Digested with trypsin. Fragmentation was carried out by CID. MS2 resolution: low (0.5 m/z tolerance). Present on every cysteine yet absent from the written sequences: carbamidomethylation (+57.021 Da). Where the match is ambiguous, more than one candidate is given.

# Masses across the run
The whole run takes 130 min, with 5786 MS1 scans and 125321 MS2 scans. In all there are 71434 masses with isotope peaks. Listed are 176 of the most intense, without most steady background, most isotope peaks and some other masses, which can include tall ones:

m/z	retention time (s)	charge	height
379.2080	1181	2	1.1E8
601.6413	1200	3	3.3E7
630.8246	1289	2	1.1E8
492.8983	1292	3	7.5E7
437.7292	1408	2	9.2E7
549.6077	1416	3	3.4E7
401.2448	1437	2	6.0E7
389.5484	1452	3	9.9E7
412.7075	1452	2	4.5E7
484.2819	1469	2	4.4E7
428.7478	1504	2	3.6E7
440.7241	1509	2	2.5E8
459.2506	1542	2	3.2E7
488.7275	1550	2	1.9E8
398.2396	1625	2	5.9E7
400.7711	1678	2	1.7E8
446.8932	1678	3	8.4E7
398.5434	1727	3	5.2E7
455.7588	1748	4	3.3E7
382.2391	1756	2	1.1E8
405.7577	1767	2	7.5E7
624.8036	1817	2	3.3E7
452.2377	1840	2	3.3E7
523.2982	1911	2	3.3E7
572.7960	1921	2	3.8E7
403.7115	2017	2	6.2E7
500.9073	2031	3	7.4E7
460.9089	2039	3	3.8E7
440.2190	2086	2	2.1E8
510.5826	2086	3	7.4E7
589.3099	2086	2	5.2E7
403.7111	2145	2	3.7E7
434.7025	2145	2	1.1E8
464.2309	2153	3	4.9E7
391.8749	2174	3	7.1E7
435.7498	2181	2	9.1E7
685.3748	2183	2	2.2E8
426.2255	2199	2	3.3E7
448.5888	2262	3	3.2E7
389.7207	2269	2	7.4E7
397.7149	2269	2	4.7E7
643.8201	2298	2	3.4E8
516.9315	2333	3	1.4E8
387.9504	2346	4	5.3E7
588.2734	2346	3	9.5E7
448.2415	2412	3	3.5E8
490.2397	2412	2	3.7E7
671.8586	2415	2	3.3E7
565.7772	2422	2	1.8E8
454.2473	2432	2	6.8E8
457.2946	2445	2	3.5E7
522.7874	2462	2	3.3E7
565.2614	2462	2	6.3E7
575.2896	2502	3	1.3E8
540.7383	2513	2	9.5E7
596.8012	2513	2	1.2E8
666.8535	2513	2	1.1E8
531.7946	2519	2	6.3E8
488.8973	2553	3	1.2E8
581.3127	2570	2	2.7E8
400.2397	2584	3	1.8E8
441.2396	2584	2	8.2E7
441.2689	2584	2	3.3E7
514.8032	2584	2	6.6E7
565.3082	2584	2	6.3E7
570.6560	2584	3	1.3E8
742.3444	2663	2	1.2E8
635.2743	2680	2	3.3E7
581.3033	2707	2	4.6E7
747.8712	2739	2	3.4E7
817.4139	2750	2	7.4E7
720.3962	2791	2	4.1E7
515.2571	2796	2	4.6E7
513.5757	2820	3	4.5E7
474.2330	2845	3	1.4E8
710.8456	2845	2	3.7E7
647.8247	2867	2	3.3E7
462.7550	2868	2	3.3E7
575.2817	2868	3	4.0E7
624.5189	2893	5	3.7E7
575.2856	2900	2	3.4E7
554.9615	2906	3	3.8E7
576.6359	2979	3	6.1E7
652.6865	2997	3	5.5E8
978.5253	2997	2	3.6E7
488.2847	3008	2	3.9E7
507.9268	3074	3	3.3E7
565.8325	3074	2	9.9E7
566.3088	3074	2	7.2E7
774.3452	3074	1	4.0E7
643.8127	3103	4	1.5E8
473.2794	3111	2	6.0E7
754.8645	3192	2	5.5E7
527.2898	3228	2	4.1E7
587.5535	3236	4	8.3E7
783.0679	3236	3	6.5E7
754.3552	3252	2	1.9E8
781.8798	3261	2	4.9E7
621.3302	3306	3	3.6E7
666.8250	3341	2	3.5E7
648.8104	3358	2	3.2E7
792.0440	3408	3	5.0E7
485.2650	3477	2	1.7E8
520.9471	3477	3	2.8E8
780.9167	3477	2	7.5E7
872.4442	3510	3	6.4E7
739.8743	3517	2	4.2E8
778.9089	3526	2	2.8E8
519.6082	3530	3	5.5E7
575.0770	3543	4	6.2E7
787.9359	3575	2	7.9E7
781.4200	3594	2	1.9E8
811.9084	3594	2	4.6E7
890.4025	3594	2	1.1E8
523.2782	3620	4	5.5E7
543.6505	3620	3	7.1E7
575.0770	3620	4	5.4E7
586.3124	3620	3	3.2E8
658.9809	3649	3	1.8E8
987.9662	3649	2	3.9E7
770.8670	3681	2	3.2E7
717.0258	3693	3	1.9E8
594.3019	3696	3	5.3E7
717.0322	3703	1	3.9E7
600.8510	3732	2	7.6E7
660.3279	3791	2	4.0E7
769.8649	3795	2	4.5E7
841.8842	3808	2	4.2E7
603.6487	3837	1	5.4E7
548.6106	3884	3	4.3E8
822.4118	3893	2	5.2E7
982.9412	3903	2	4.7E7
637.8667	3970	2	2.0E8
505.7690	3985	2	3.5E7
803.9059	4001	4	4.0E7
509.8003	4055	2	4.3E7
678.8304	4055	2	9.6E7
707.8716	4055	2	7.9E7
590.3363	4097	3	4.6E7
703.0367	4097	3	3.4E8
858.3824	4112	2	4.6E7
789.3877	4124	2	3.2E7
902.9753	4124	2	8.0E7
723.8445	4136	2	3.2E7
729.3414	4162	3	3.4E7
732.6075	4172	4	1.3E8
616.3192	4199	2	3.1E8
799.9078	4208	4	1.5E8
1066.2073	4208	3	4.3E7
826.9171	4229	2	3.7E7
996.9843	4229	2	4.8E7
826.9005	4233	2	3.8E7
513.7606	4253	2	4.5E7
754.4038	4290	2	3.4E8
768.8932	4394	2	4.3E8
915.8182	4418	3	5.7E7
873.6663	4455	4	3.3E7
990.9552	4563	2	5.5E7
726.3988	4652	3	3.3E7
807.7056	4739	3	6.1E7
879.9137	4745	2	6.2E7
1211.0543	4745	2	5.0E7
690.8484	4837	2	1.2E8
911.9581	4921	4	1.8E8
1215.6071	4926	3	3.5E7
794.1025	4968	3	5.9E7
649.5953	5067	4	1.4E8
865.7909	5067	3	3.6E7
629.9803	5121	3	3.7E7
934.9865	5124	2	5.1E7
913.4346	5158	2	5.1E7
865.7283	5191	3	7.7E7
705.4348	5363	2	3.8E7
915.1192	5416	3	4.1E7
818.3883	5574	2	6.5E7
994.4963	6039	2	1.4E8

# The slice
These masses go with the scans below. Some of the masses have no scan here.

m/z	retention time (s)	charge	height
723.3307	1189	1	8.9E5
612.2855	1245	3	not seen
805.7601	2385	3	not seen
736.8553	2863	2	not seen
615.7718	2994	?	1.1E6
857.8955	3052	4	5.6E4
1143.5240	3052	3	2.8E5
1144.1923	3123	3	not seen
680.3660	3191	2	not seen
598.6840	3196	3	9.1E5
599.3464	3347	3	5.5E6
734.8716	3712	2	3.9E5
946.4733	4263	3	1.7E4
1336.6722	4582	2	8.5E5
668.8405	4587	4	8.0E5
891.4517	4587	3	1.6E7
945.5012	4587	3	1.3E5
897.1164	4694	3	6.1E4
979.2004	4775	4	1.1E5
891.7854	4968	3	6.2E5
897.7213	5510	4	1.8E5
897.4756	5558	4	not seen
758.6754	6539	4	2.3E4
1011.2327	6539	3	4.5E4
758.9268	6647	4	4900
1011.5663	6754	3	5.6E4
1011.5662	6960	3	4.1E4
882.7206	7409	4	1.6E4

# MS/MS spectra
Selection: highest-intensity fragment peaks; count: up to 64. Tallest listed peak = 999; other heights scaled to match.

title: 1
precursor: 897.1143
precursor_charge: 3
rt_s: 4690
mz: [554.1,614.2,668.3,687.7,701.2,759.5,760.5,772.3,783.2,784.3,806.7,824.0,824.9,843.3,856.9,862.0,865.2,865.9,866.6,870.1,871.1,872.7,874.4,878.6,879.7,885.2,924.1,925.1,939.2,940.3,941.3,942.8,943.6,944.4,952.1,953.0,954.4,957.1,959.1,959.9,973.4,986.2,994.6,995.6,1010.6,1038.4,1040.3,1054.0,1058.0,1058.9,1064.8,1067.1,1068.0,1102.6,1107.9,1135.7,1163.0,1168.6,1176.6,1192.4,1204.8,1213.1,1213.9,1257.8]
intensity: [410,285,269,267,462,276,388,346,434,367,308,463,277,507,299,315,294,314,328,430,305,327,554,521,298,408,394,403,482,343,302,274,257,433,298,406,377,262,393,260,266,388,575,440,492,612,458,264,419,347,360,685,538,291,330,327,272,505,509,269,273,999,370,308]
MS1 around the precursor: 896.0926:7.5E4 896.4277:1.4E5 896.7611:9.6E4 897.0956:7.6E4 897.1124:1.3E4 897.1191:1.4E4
Interpretation: TAIQAAGYPDKVVIGM[+15.9949]DVAASEFYR selected as M+1
Confidence in the match: 0.85
Not ruled out: TAIQ[+0.9840]AAGYPDKVVIGM[+15.9949]DVAASEFYR - 0.05
Annotation (best match): y4 (614.2); y5 (701.2); y6 (772.3); y7 (843.3); y12++ (687.7); y17++ (957.1); y19++ (1067.1); b17++ (874.4); b19++ (959.1); b20++ (994.6); b23++ (1176.6); b24++ (1257.8); b17-H2O++ (865.2); b8-NH3 or y21+++ (759.5); y18++ or b21++ (1038.4); y20++ or b22++ (1102.6)

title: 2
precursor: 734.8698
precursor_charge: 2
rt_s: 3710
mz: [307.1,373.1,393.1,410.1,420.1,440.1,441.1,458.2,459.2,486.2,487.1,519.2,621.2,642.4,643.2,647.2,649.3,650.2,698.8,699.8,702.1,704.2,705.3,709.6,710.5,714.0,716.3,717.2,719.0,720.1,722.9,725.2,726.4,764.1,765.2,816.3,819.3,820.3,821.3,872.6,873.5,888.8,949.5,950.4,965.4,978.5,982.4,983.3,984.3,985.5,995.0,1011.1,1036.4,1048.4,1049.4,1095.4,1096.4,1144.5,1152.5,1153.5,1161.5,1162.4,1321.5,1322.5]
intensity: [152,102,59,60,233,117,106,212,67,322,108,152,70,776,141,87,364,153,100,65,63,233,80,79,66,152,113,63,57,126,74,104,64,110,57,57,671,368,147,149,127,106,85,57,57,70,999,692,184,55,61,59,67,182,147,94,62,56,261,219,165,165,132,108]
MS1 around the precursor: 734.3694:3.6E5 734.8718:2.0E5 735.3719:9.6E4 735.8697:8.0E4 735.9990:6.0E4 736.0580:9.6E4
Interpretation: ALMGLYN[+0.9840]GQVLCK selected as M+1
Confidence in the match: 0.90
Annotation: y2 (307.1); y3 (420.1); y4 (519.2); y5 (647.2); y6 (704.2); y7 (819.3); y7++ (410.1); y8 (982.4); y9 (1095.4); y10 (1152.5); y11++ (642.4); y12++ (698.8); b4 (373.1); b5 (486.2); b6 (649.3); b7 (764.1); b9 (949.5); b10 (1048.4); b11 (1161.5); b12 (1321.5); y8-NH3 (965.4); b11-NH3 (1144.5); a5 (458.2); a6 (621.2); parent-H2O++ (725.2); b5 isotope (487.1); b6 isotope (650.2); y6 isotope (705.3); b7 isotope (765.2); y7 isotope (820.3); b9 isotope (950.4); y8 isotope (983.3); b10 isotope (1049.4); y9 isotope (1096.4); y10 isotope (1153.5); b12 isotope (1322.5)

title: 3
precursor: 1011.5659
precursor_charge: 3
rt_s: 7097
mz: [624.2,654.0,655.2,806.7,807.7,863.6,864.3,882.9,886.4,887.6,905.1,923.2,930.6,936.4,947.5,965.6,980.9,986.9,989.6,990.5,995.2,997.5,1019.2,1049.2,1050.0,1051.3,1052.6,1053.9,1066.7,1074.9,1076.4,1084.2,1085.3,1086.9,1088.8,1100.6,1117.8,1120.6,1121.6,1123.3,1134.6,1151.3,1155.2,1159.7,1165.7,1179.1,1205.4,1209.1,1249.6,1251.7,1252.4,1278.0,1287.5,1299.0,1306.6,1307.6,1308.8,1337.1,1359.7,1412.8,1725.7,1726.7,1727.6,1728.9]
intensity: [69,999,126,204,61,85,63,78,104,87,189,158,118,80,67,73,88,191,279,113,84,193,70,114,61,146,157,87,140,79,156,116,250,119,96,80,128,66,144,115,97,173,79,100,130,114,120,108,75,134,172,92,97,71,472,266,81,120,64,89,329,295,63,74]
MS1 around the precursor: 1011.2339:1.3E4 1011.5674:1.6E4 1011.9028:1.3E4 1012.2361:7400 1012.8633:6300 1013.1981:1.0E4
Interpretation: IVAVIGAVVDVQFDEGLPPILNALEVQGR selected as M+1
Confidence in the match: 0.55
Not ruled out: another sequence or form - 0.45
Annotation: y8 (886.4); y12 (1306.6); y12++ (654.0); y21++ (1155.2); b7 (624.2); b17 (1725.7); b17++ (863.6); b25++ (1287.5); b26++ (1337.1); y18-H2O++ (989.6); b22-H2O++ (1121.6); y12 isotope (1307.6); b17 isotope (1726.7)

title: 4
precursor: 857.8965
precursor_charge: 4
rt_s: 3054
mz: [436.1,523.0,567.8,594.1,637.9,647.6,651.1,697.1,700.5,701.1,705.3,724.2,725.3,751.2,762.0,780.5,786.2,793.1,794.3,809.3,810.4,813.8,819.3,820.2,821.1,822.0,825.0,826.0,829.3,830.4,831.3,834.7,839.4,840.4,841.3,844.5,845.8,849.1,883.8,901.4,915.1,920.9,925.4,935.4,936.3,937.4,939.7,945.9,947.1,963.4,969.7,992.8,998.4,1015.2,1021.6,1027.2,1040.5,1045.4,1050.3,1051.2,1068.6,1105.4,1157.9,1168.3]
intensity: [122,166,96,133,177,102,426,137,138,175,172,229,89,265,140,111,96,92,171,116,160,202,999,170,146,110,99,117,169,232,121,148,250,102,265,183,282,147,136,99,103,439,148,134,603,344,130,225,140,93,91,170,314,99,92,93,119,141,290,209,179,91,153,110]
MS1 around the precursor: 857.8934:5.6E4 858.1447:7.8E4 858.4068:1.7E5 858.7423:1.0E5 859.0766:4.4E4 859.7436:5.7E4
Interpretation: RQESEAFSQASATSYQQQASQTYSLGASSSSR
Confidence in the match: 0.90
Annotation: y4 (436.1); y6 (594.1); y7 (651.1); y16++ (829.3); b8 (935.4); b10++ (567.8); b7-H2O (830.4); b7-H2O isotope (831.3)

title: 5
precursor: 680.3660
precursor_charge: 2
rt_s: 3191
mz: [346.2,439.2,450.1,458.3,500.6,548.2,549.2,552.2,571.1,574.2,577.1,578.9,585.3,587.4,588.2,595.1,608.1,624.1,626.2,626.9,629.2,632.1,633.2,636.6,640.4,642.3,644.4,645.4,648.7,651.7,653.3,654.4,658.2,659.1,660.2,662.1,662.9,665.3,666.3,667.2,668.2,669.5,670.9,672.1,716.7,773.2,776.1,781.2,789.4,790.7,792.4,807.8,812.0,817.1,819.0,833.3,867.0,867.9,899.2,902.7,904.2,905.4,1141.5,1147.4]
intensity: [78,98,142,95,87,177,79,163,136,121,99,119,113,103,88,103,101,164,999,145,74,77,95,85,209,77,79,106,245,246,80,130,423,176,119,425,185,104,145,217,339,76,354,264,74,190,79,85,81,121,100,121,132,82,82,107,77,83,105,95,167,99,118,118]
Interpretation: no peptide assigned

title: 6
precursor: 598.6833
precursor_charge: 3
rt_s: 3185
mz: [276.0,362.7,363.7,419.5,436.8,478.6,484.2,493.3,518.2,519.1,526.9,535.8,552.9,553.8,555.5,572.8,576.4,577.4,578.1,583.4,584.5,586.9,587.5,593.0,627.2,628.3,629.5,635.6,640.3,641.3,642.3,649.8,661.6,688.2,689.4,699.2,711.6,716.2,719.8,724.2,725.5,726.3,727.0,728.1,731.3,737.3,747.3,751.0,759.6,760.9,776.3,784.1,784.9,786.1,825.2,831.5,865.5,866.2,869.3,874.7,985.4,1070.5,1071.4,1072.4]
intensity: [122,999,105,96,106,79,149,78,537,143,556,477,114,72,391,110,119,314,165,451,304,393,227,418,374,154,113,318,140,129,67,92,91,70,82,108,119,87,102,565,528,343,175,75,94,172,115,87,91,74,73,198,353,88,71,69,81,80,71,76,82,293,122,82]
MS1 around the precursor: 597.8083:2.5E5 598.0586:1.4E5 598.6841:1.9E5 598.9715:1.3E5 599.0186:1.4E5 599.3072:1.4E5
Interpretation: ILIRPLYSNPPLNGAR
Confidence in the match: 0.99
Annotation: y6 (627.2); y7 (724.2); y7++ (362.7); y8++ (419.5); y12++ (649.8); y14++ (784.9); b7 (869.3); b8++ (478.6); b9 (1070.5); b9++ (535.8); b9-H2O++ (526.9); b13-H2O++ (737.3); b12++ or b6-NH3 (689.4); parent-H2O+++ (593.0); y6 isotope (628.3); b9 isotope (1071.4)

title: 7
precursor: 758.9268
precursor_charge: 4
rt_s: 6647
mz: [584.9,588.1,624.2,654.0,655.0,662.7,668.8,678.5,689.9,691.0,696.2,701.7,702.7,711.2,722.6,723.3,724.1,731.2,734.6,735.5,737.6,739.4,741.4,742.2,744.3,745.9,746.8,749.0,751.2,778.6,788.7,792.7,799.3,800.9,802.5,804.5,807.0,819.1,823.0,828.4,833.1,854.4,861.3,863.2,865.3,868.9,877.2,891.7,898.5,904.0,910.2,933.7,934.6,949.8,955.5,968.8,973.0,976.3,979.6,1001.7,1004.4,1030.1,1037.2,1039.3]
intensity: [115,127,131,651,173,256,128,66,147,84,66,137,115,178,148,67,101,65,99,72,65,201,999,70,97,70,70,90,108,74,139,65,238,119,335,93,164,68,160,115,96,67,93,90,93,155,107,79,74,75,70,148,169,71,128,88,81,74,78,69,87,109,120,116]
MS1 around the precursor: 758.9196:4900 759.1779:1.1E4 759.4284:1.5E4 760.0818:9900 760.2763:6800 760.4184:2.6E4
Interpretation: IVAVIGAVVDVQFDEGLPPILNALEVQGR selected as M+1
Confidence in the match: 0.50
Not ruled out: another sequence or form - 0.50
Annotation: y12++ (654.0); y16++ (861.3); y17++ (934.6); b15++ (778.6); b16++ (807.0)

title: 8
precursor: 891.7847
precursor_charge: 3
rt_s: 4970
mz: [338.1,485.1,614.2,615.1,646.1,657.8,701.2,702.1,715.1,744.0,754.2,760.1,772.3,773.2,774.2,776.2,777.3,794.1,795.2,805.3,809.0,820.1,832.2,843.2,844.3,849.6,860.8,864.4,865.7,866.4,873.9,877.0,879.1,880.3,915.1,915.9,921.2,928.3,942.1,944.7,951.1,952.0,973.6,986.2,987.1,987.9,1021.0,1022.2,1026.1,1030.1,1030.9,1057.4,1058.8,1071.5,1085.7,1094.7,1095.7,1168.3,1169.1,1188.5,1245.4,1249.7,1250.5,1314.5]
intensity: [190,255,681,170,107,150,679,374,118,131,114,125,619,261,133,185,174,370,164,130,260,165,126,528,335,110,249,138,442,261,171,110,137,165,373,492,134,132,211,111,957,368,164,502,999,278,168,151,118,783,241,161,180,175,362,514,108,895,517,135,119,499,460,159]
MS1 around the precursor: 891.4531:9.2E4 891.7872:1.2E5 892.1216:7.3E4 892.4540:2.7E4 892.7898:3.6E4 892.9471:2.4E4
Interpretation: TAIQAAGYPDKVVIGMDVAASEFYR selected as M+1
Confidence in the match: 0.90
Annotation: y2 (338.1); y4 (614.2); y5 (701.2); y6 (772.3); y7 (843.2); y9 (1057.4); y10 (1188.5); y11 (1245.4); y19++ (1058.8); b8 (776.2); b13 (1314.5); b13++ (657.8); b17++ (865.7); b18++ (915.9); b19++ (951.1); b20++ (986.2); b21++ (1030.1); b23++ (1168.3); b24++ (1249.7); b21-H2O++ (1021.0); y3 or b5 (485.1); b19-H2O++ or y8 (942.1); y20++ or b22++ (1094.7); y4 isotope (615.1); y5 isotope (702.1); y6 isotope (773.2); y7 isotope (844.3)

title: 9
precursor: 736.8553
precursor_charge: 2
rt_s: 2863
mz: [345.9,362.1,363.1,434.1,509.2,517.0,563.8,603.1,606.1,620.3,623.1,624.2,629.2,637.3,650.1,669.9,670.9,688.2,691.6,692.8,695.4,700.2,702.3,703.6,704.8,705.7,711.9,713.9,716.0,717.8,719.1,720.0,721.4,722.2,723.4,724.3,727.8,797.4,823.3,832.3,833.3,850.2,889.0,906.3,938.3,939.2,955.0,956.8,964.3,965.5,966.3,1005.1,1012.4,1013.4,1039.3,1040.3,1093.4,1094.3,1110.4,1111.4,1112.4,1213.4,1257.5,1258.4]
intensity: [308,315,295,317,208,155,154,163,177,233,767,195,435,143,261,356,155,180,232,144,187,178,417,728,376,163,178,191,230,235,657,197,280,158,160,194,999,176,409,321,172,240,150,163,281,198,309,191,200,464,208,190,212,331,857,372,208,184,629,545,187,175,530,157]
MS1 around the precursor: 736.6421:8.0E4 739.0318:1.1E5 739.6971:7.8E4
Interpretation: NTFATDTVNFTNK
Confidence in the match: 0.99
Annotation: y3 (362.1); y4 (509.2); y5 (623.1); y6 (722.2); y7 (823.3); y8 (938.3); y9 (1039.3); y10 (1110.4); y11 (1257.5); y11++ (629.2); b3 (363.1); b4 (434.1); b6 (650.1); b8 (850.2); b9 (964.3); b3-NH3 (345.9); b8-H2O (832.3); b10-H2O or y10-NH3 (1093.4); parent-H2O++ (727.8); y5 isotope (624.2); y8 isotope (939.2); y9 isotope (1040.3); y11 isotope (1258.4)

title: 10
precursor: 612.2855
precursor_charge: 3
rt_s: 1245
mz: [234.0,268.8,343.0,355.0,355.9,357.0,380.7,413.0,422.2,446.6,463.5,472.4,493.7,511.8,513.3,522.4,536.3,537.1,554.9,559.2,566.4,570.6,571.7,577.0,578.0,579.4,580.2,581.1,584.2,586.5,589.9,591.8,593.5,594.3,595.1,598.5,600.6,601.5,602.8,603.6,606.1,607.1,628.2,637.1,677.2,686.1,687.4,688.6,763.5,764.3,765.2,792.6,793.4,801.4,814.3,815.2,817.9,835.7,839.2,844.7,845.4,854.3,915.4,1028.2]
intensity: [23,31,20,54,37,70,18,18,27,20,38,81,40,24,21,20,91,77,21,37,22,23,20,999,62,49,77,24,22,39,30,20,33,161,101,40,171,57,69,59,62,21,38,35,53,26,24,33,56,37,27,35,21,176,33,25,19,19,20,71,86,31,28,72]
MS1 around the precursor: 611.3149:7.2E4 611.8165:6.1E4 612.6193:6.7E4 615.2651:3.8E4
Interpretation: RQAEEAEEQSN[+0.9840]TNLSK
Confidence in the match: 0.45
Not ruled out: RQAEEAEEQSNTN[+0.9840]LSK - 0.40; RQAEEAEEQ[+0.9840]SNTNLSK - 0.05; RQ[+0.9840]AEEAEEQSNTNLSK - 0.05
Annotation (best match): b7 (814.3); b8++ (472.4); b9++ (536.3); b14++ (801.4)

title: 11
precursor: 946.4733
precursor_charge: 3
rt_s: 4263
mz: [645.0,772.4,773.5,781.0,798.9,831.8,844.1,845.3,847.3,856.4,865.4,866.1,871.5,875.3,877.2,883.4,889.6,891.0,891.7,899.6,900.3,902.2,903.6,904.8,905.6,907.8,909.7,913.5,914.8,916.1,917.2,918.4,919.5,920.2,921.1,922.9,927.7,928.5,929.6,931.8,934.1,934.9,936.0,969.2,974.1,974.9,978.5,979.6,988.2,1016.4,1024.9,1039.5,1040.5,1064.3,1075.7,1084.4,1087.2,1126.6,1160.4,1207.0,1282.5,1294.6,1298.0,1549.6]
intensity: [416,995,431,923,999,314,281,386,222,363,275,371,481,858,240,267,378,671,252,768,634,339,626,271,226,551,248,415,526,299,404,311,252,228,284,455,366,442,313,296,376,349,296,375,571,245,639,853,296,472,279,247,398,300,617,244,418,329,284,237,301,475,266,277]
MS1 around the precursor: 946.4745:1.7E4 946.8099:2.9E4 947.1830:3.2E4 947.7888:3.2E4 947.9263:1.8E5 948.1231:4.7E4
Interpretation: QVEALGLATGVSPAPGTPS[+79.9663]PPPAATVTDR
Confidence in the match: 0.75
Not ruled out: another sequence or form - 0.25
Annotation: y9 (927.7); y15++ (772.4); y17++ (856.4); y20++ (978.5); y22++ (1064.3); b9 (883.4); b12 (1126.6); b14 (1294.6); b17 (1549.6); b19++ (907.8); b9-H2O (865.4); b11 or b23-H3PO4++ (1039.5)

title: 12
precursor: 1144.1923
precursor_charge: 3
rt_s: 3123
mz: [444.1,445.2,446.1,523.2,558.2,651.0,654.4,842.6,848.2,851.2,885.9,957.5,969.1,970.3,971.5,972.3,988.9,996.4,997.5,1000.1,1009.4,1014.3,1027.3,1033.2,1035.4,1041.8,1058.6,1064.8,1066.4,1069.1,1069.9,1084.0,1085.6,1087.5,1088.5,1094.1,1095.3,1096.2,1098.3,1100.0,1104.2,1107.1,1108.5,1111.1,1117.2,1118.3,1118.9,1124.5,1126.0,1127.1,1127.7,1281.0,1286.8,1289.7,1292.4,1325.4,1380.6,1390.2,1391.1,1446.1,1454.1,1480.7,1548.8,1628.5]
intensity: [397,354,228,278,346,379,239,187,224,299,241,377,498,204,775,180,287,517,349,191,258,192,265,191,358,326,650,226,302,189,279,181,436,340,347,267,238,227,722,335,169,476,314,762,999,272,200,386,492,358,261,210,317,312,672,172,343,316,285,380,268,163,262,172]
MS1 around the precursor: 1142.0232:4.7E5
Interpretation: RQESEAFSQASATSYQ[+0.9840]QQASQTYSLGASSSSR selected as M+1
Confidence in the match: 0.35
Not ruled out: RQESEAFSQASATSYQQQASQ[+0.9840]TYSLGASSSSR selected as M+1 - 0.15; another sequence or form - 0.50
Annotation (best match): y5 (523.2); y7 (651.0); y9 (851.2); y10 (1014.3); y20++ (1069.9); b7 (848.2); b12 (1292.4); b14 (1480.7); b20++ (1094.1); b25++ (1390.2); b27++ (1454.1); b23-H2O++ (1281.0); b31++ or y31-H2O++ (1628.5)

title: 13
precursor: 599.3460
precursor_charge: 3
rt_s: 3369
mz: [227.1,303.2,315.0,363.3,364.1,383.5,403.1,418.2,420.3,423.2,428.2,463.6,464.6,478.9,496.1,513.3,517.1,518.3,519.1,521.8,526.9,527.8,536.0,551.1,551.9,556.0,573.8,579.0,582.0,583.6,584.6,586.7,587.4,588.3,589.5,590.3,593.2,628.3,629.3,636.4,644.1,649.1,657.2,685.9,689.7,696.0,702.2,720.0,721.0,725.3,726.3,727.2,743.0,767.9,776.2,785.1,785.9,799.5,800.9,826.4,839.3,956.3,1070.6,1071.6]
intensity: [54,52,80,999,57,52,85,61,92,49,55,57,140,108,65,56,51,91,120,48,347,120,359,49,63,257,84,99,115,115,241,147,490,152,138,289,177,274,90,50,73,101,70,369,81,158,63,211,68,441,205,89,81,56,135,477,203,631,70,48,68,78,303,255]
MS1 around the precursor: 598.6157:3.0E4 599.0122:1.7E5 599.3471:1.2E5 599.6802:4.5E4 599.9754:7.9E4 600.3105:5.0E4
Interpretation: ILIRPLYSNPPLN[+0.9840]GAR selected as M+1
Confidence in the match: 0.90
Annotation: y3 (303.2); y4 (418.2); y6 (628.3); y7 (725.3); y7++ (363.3); y8 (839.3); y8++ (420.3); y9++ (463.6); y14++ (785.1); b2 (227.1); b4 (496.1); b8++ (478.9); b9 (1070.6); b9++ (536.0); b10++ (584.6); b12++ (689.7); y5-H2O (513.3); b9-H2O++ (526.9); y6 isotope (629.3); y7 isotope (726.3); b9 isotope (1071.6)

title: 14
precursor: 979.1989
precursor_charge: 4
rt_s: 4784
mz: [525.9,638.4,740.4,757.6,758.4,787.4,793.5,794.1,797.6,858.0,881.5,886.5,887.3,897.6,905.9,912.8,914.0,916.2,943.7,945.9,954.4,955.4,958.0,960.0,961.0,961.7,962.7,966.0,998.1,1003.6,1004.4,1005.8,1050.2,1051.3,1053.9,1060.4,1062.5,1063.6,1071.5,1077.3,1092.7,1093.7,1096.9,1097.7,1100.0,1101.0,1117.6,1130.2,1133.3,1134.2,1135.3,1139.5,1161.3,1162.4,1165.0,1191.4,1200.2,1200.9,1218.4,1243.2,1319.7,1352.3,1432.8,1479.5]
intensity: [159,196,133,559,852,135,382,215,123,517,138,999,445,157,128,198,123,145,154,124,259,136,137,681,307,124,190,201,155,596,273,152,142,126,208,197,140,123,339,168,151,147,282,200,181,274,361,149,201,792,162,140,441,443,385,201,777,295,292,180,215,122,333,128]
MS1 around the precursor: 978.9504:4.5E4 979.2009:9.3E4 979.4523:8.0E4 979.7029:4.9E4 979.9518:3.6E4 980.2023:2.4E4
Interpretation: DASSYLMMEHVSGALSDLSFGEAPAAPQPSMSSEERK selected as M+1
Confidence in the match: 0.90
Annotation: y9++ (525.9); y11++ (638.4); y15++ (793.5); y16++ (858.0); y17++ (886.5); y18++ (960.0); y19++ (1003.6); y20++ (1060.4); y21++ (1117.6); y22++ (1161.3); y28+++ (962.7); y29+++ (1005.8); y35+++ (1243.2); b14 (1479.5); b18++ (954.4); b19++ (998.1); b20++ (1071.5); b21++ (1100.0); b22++ (1165.0); b23++ (1200.2); b26++ (1319.7); b20-H2O++ (1062.5); b14++ or a7 (740.4)

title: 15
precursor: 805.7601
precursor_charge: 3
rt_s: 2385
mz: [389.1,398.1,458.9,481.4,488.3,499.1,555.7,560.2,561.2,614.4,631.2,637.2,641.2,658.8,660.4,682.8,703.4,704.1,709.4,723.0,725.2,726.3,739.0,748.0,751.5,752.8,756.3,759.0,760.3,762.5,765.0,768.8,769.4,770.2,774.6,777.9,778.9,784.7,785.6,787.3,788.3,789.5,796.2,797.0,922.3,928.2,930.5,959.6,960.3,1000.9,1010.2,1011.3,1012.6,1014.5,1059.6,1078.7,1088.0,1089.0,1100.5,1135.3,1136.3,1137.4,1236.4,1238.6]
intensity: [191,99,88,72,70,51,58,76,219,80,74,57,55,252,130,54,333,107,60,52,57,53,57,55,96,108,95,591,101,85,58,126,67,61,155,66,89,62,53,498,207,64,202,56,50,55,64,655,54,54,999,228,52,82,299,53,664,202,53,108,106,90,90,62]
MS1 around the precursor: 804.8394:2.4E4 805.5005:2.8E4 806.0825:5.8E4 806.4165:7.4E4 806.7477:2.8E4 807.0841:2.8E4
Interpretation: KLRPGSGGEKPPDEAPFTYQLK
Confidence in the match: 0.90
Annotation: y12++ (703.4); y20++ (1088.0); b3 (398.1); b13++ (660.4); b15++ (760.3); b19++ (1014.5); b21++ or y21-H2O++ (1135.3)

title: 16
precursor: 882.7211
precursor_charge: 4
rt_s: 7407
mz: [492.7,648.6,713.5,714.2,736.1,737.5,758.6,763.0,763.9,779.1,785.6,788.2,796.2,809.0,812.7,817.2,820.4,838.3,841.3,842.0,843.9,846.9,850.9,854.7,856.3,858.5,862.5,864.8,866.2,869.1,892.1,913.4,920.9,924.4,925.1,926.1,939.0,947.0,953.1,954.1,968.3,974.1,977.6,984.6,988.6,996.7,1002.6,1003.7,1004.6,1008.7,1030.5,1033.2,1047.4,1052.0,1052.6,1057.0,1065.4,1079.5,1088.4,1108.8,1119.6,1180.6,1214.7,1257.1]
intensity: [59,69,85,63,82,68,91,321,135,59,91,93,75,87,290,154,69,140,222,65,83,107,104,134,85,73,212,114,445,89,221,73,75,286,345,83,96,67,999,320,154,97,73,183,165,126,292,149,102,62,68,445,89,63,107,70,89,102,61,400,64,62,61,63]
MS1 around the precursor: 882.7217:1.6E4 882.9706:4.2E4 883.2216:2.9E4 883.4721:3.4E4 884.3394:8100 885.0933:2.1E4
Interpretation: TPTSAVEQAVGISAIVVGFMVPAGWVLAHLESYK
Confidence in the match: 0.90
Annotation: y13++ (736.1); y14++ (785.6); y17++ (953.1); y18++ (1002.6); y19++ (1052.0); y20++ (1108.8); b10 (984.6); b17++ (812.7); b18++ (841.3); b16++ or y21+++ (763.0)

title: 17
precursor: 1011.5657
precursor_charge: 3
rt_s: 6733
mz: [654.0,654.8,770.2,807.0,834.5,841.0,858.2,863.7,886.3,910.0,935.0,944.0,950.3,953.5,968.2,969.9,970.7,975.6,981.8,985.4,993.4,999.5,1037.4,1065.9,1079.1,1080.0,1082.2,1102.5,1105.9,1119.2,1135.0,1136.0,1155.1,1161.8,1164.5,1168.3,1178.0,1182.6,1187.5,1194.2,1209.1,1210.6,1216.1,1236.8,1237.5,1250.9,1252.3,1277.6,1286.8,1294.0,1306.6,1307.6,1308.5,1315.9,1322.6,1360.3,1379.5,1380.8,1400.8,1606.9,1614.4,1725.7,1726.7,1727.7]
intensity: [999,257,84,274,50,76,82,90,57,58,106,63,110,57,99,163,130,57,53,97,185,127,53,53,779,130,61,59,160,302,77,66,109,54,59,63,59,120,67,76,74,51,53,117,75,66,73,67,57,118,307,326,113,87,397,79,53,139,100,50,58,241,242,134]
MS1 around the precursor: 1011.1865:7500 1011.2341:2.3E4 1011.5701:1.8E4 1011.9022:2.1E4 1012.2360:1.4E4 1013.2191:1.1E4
Interpretation: none found

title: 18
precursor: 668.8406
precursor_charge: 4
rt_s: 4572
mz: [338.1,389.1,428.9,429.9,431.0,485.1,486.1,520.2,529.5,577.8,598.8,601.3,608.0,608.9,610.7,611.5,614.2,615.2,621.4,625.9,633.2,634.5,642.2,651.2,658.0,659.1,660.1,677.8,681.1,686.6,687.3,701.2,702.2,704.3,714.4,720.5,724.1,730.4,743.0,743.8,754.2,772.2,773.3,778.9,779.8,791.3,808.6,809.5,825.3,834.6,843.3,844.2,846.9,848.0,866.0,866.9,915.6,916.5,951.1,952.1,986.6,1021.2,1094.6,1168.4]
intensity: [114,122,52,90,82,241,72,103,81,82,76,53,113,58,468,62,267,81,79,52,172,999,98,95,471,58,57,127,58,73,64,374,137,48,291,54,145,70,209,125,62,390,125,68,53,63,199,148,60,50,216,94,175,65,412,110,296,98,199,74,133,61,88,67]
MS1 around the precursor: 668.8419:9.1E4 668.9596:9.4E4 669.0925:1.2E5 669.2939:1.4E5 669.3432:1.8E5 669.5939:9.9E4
Interpretation: TAIQAAGYPDKVVIGMDVAASEFYR
Confidence in the match: 0.99
Annotation: y2 (338.1); y4 (614.2); y5 (701.2); y6 (772.2); y7 (843.3); y14++ (778.9); y17+++ (633.2); b13++ (658.0); b14++ (714.4); b15++ (743.0); b16++ (808.6); b17++ (866.0); b18++ (915.6); b19++ (951.1); b20++ (986.6); y7-H2O (825.3); y3 or b5 (485.1); y20++ or b22++ (1094.6); y4 isotope (615.2); y5 isotope (702.2); y6 isotope (773.3); y7 isotope (844.2)

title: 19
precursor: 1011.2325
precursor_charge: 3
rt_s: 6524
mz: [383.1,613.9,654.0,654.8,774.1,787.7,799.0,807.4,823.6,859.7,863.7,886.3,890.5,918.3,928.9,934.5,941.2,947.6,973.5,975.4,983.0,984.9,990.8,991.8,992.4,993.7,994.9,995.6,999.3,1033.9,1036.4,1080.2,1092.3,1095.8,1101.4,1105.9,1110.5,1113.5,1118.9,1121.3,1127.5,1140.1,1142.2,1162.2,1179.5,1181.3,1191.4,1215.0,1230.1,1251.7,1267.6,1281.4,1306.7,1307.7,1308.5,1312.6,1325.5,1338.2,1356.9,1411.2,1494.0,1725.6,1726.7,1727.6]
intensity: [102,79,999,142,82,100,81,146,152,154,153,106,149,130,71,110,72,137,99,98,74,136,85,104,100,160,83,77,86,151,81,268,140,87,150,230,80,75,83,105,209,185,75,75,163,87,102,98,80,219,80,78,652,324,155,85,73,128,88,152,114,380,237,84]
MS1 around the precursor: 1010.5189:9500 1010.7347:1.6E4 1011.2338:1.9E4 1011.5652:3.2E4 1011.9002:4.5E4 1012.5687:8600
Interpretation: IVAVIGAVVDVQFDEGLPPILNALEVQGR
Confidence in the match: 0.90
Annotation: y8 (886.3); y12 (1306.7); y12++ (654.0); y17++ (934.5); y20++ (1105.9); y25++ (1325.5); b4 (383.1); b16++ (807.4); b17 (1725.6); b17++ (863.7); y12 isotope (1307.7); b17 isotope (1726.7)

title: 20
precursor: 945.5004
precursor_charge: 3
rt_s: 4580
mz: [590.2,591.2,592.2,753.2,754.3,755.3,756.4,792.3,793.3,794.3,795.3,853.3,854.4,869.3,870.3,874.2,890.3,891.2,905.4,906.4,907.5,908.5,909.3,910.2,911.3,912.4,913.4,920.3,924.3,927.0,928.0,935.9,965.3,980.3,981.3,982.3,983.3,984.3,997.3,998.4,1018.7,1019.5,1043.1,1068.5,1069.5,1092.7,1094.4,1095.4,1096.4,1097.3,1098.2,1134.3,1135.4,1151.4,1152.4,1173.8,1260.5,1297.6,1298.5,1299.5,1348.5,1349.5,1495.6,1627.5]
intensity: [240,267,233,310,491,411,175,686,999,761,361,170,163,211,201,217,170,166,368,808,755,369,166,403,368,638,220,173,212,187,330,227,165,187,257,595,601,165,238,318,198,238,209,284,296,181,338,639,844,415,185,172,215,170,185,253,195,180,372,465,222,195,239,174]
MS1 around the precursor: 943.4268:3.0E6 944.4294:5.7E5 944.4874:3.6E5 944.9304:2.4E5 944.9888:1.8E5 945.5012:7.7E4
Interpretation: VPSGFYVGSYVHGVTQ[+0.9840]SPSLQNLVLGK
Confidence in the match: 0.10
Not ruled out: VPSGFYVGSYVHGVTQSPSLQNLVLGK selected as M+1 - 0.10; VPSGFYVGSYVHGVTQSPSLQ[+0.9840]NLVLGK - 0.10; VPSGFYVGSYVHGVTQSPSLQN[+0.9840]LVLGK - 0.05; another sequence or form - 0.65
Annotation (best match): y10 (1068.5); y20++ (1043.1); y21++ (1092.7); b21++ (1096.4)

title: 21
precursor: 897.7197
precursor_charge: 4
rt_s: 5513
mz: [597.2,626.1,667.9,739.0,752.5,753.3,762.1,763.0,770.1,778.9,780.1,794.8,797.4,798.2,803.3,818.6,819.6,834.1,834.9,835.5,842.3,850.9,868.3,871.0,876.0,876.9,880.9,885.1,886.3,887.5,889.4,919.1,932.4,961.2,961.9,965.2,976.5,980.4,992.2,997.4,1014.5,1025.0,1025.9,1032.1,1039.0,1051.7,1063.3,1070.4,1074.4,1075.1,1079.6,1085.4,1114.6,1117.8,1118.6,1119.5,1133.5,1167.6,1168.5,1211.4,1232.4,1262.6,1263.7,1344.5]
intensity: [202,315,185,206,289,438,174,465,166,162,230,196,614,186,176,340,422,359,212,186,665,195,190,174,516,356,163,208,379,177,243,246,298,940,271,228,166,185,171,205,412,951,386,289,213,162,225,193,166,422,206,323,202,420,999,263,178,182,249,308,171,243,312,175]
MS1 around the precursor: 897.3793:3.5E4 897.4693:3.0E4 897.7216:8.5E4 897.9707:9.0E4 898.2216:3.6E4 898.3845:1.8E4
Interpretation: SDGLKGLYQGFSVSVQGIIIYRAAYFGVYDTAK selected as M+1
Confidence in the match: 0.90
Annotation: y5 (597.2); y7 (753.3); y13++ (763.0); y14++ (819.6); y17++ (961.2); y18++ (1025.0); y19++ (1075.1); y22++ (1211.4); b15++ (770.1); b16++ (834.1); b18++ (919.1); b20++ (1032.1); b23+++ (818.6); b24++ (1262.6); b24+++ (842.3); b25++ (1344.5); y24+++ or y15++ (876.0); y21++ or y32+++ (1167.6)

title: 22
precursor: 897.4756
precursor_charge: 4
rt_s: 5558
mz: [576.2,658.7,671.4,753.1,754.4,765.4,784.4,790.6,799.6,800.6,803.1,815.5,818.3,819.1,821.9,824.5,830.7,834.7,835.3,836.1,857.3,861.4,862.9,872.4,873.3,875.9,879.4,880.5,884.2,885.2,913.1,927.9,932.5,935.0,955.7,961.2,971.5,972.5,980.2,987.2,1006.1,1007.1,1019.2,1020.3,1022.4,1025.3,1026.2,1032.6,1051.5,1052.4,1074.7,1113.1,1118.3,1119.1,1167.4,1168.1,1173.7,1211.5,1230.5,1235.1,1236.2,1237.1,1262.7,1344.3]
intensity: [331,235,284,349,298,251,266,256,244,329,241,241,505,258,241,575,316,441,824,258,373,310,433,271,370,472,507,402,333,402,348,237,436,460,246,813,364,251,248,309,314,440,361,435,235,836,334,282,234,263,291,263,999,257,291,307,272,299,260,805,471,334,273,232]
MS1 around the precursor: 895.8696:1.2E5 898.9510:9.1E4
Interpretation: SDGLKGLYQGFSVSVQGIIIYRAAYFGVYDTAK
Confidence in the match: 0.99
Annotation: y7 (753.1); y16++ (932.5); y17++ (961.2); y18++ (1025.3); y19++ (1074.7); y20++ (1118.3); y21++ (1168.1); y22++ (1211.5); b7 (671.4); b10 (1019.2); b24++ (1262.7); b25++ (1344.3); y24+++ or y15++ (875.9)

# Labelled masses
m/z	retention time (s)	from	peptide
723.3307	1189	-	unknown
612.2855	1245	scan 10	RQAEEAEEQSN[+0.9840]TNLSK (site uncertain)
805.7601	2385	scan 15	KLRPGSGGEKPPDEAPFTYQLK
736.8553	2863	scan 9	NTFATDTVNFTNK
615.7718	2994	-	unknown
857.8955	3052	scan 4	RQESEAFSQASATSYQQQASQTYSLGASSSSR
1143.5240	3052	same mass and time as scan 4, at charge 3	RQESEAFSQASATSYQQQASQTYSLGASSSSR
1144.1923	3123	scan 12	RQESEAFSQASATSYQ[+0.9840]QQASQTYSLGASSSSR selected as M+1 (only a guess)
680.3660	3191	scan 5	unknown
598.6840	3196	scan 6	ILIRPLYSNPPLNGAR
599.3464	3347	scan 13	ILIRPLYSNPPLN[+0.9840]GAR selected as M+1
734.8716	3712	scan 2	ALMGLYN[+0.9840]GQVLCK selected as M+1
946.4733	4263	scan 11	QVEALGLATGVSPAPGTPS[+79.9663]PPPAATVTDR (uncertain)
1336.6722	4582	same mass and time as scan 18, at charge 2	TAIQAAGYPDKVVIGMDVAASEFYR
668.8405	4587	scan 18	TAIQAAGYPDKVVIGMDVAASEFYR
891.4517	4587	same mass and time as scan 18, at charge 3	TAIQAAGYPDKVVIGMDVAASEFYR
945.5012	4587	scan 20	VPSGFYVGSYVHGVTQ[+0.9840]SPSLQNLVLGK (only a guess)
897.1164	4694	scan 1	TAIQAAGYPDKVVIGM[+15.9949]DVAASEFYR selected as M+1
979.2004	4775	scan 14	DASSYLMMEHVSGALSDLSFGEAPAAPQPSMSSEERK selected as M+1
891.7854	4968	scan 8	TAIQAAGYPDKVVIGMDVAASEFYR selected as M+1
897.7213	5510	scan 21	SDGLKGLYQGFSVSVQGIIIYRAAYFGVYDTAK selected as M+1
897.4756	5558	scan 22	SDGLKGLYQGFSVSVQGIIIYRAAYFGVYDTAK
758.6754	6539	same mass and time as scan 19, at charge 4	IVAVIGAVVDVQFDEGLPPILNALEVQGR
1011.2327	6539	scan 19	IVAVIGAVVDVQFDEGLPPILNALEVQGR
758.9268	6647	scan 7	IVAVIGAVVDVQFDEGLPPILNALEVQGR selected as M+1 (uncertain)
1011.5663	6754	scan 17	unknown
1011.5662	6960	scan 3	IVAVIGAVVDVQFDEGLPPILNALEVQGR selected as M+1 (uncertain)
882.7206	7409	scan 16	TPTSAVEQAVGISAIVVGFMVPAGWVLAHLESYK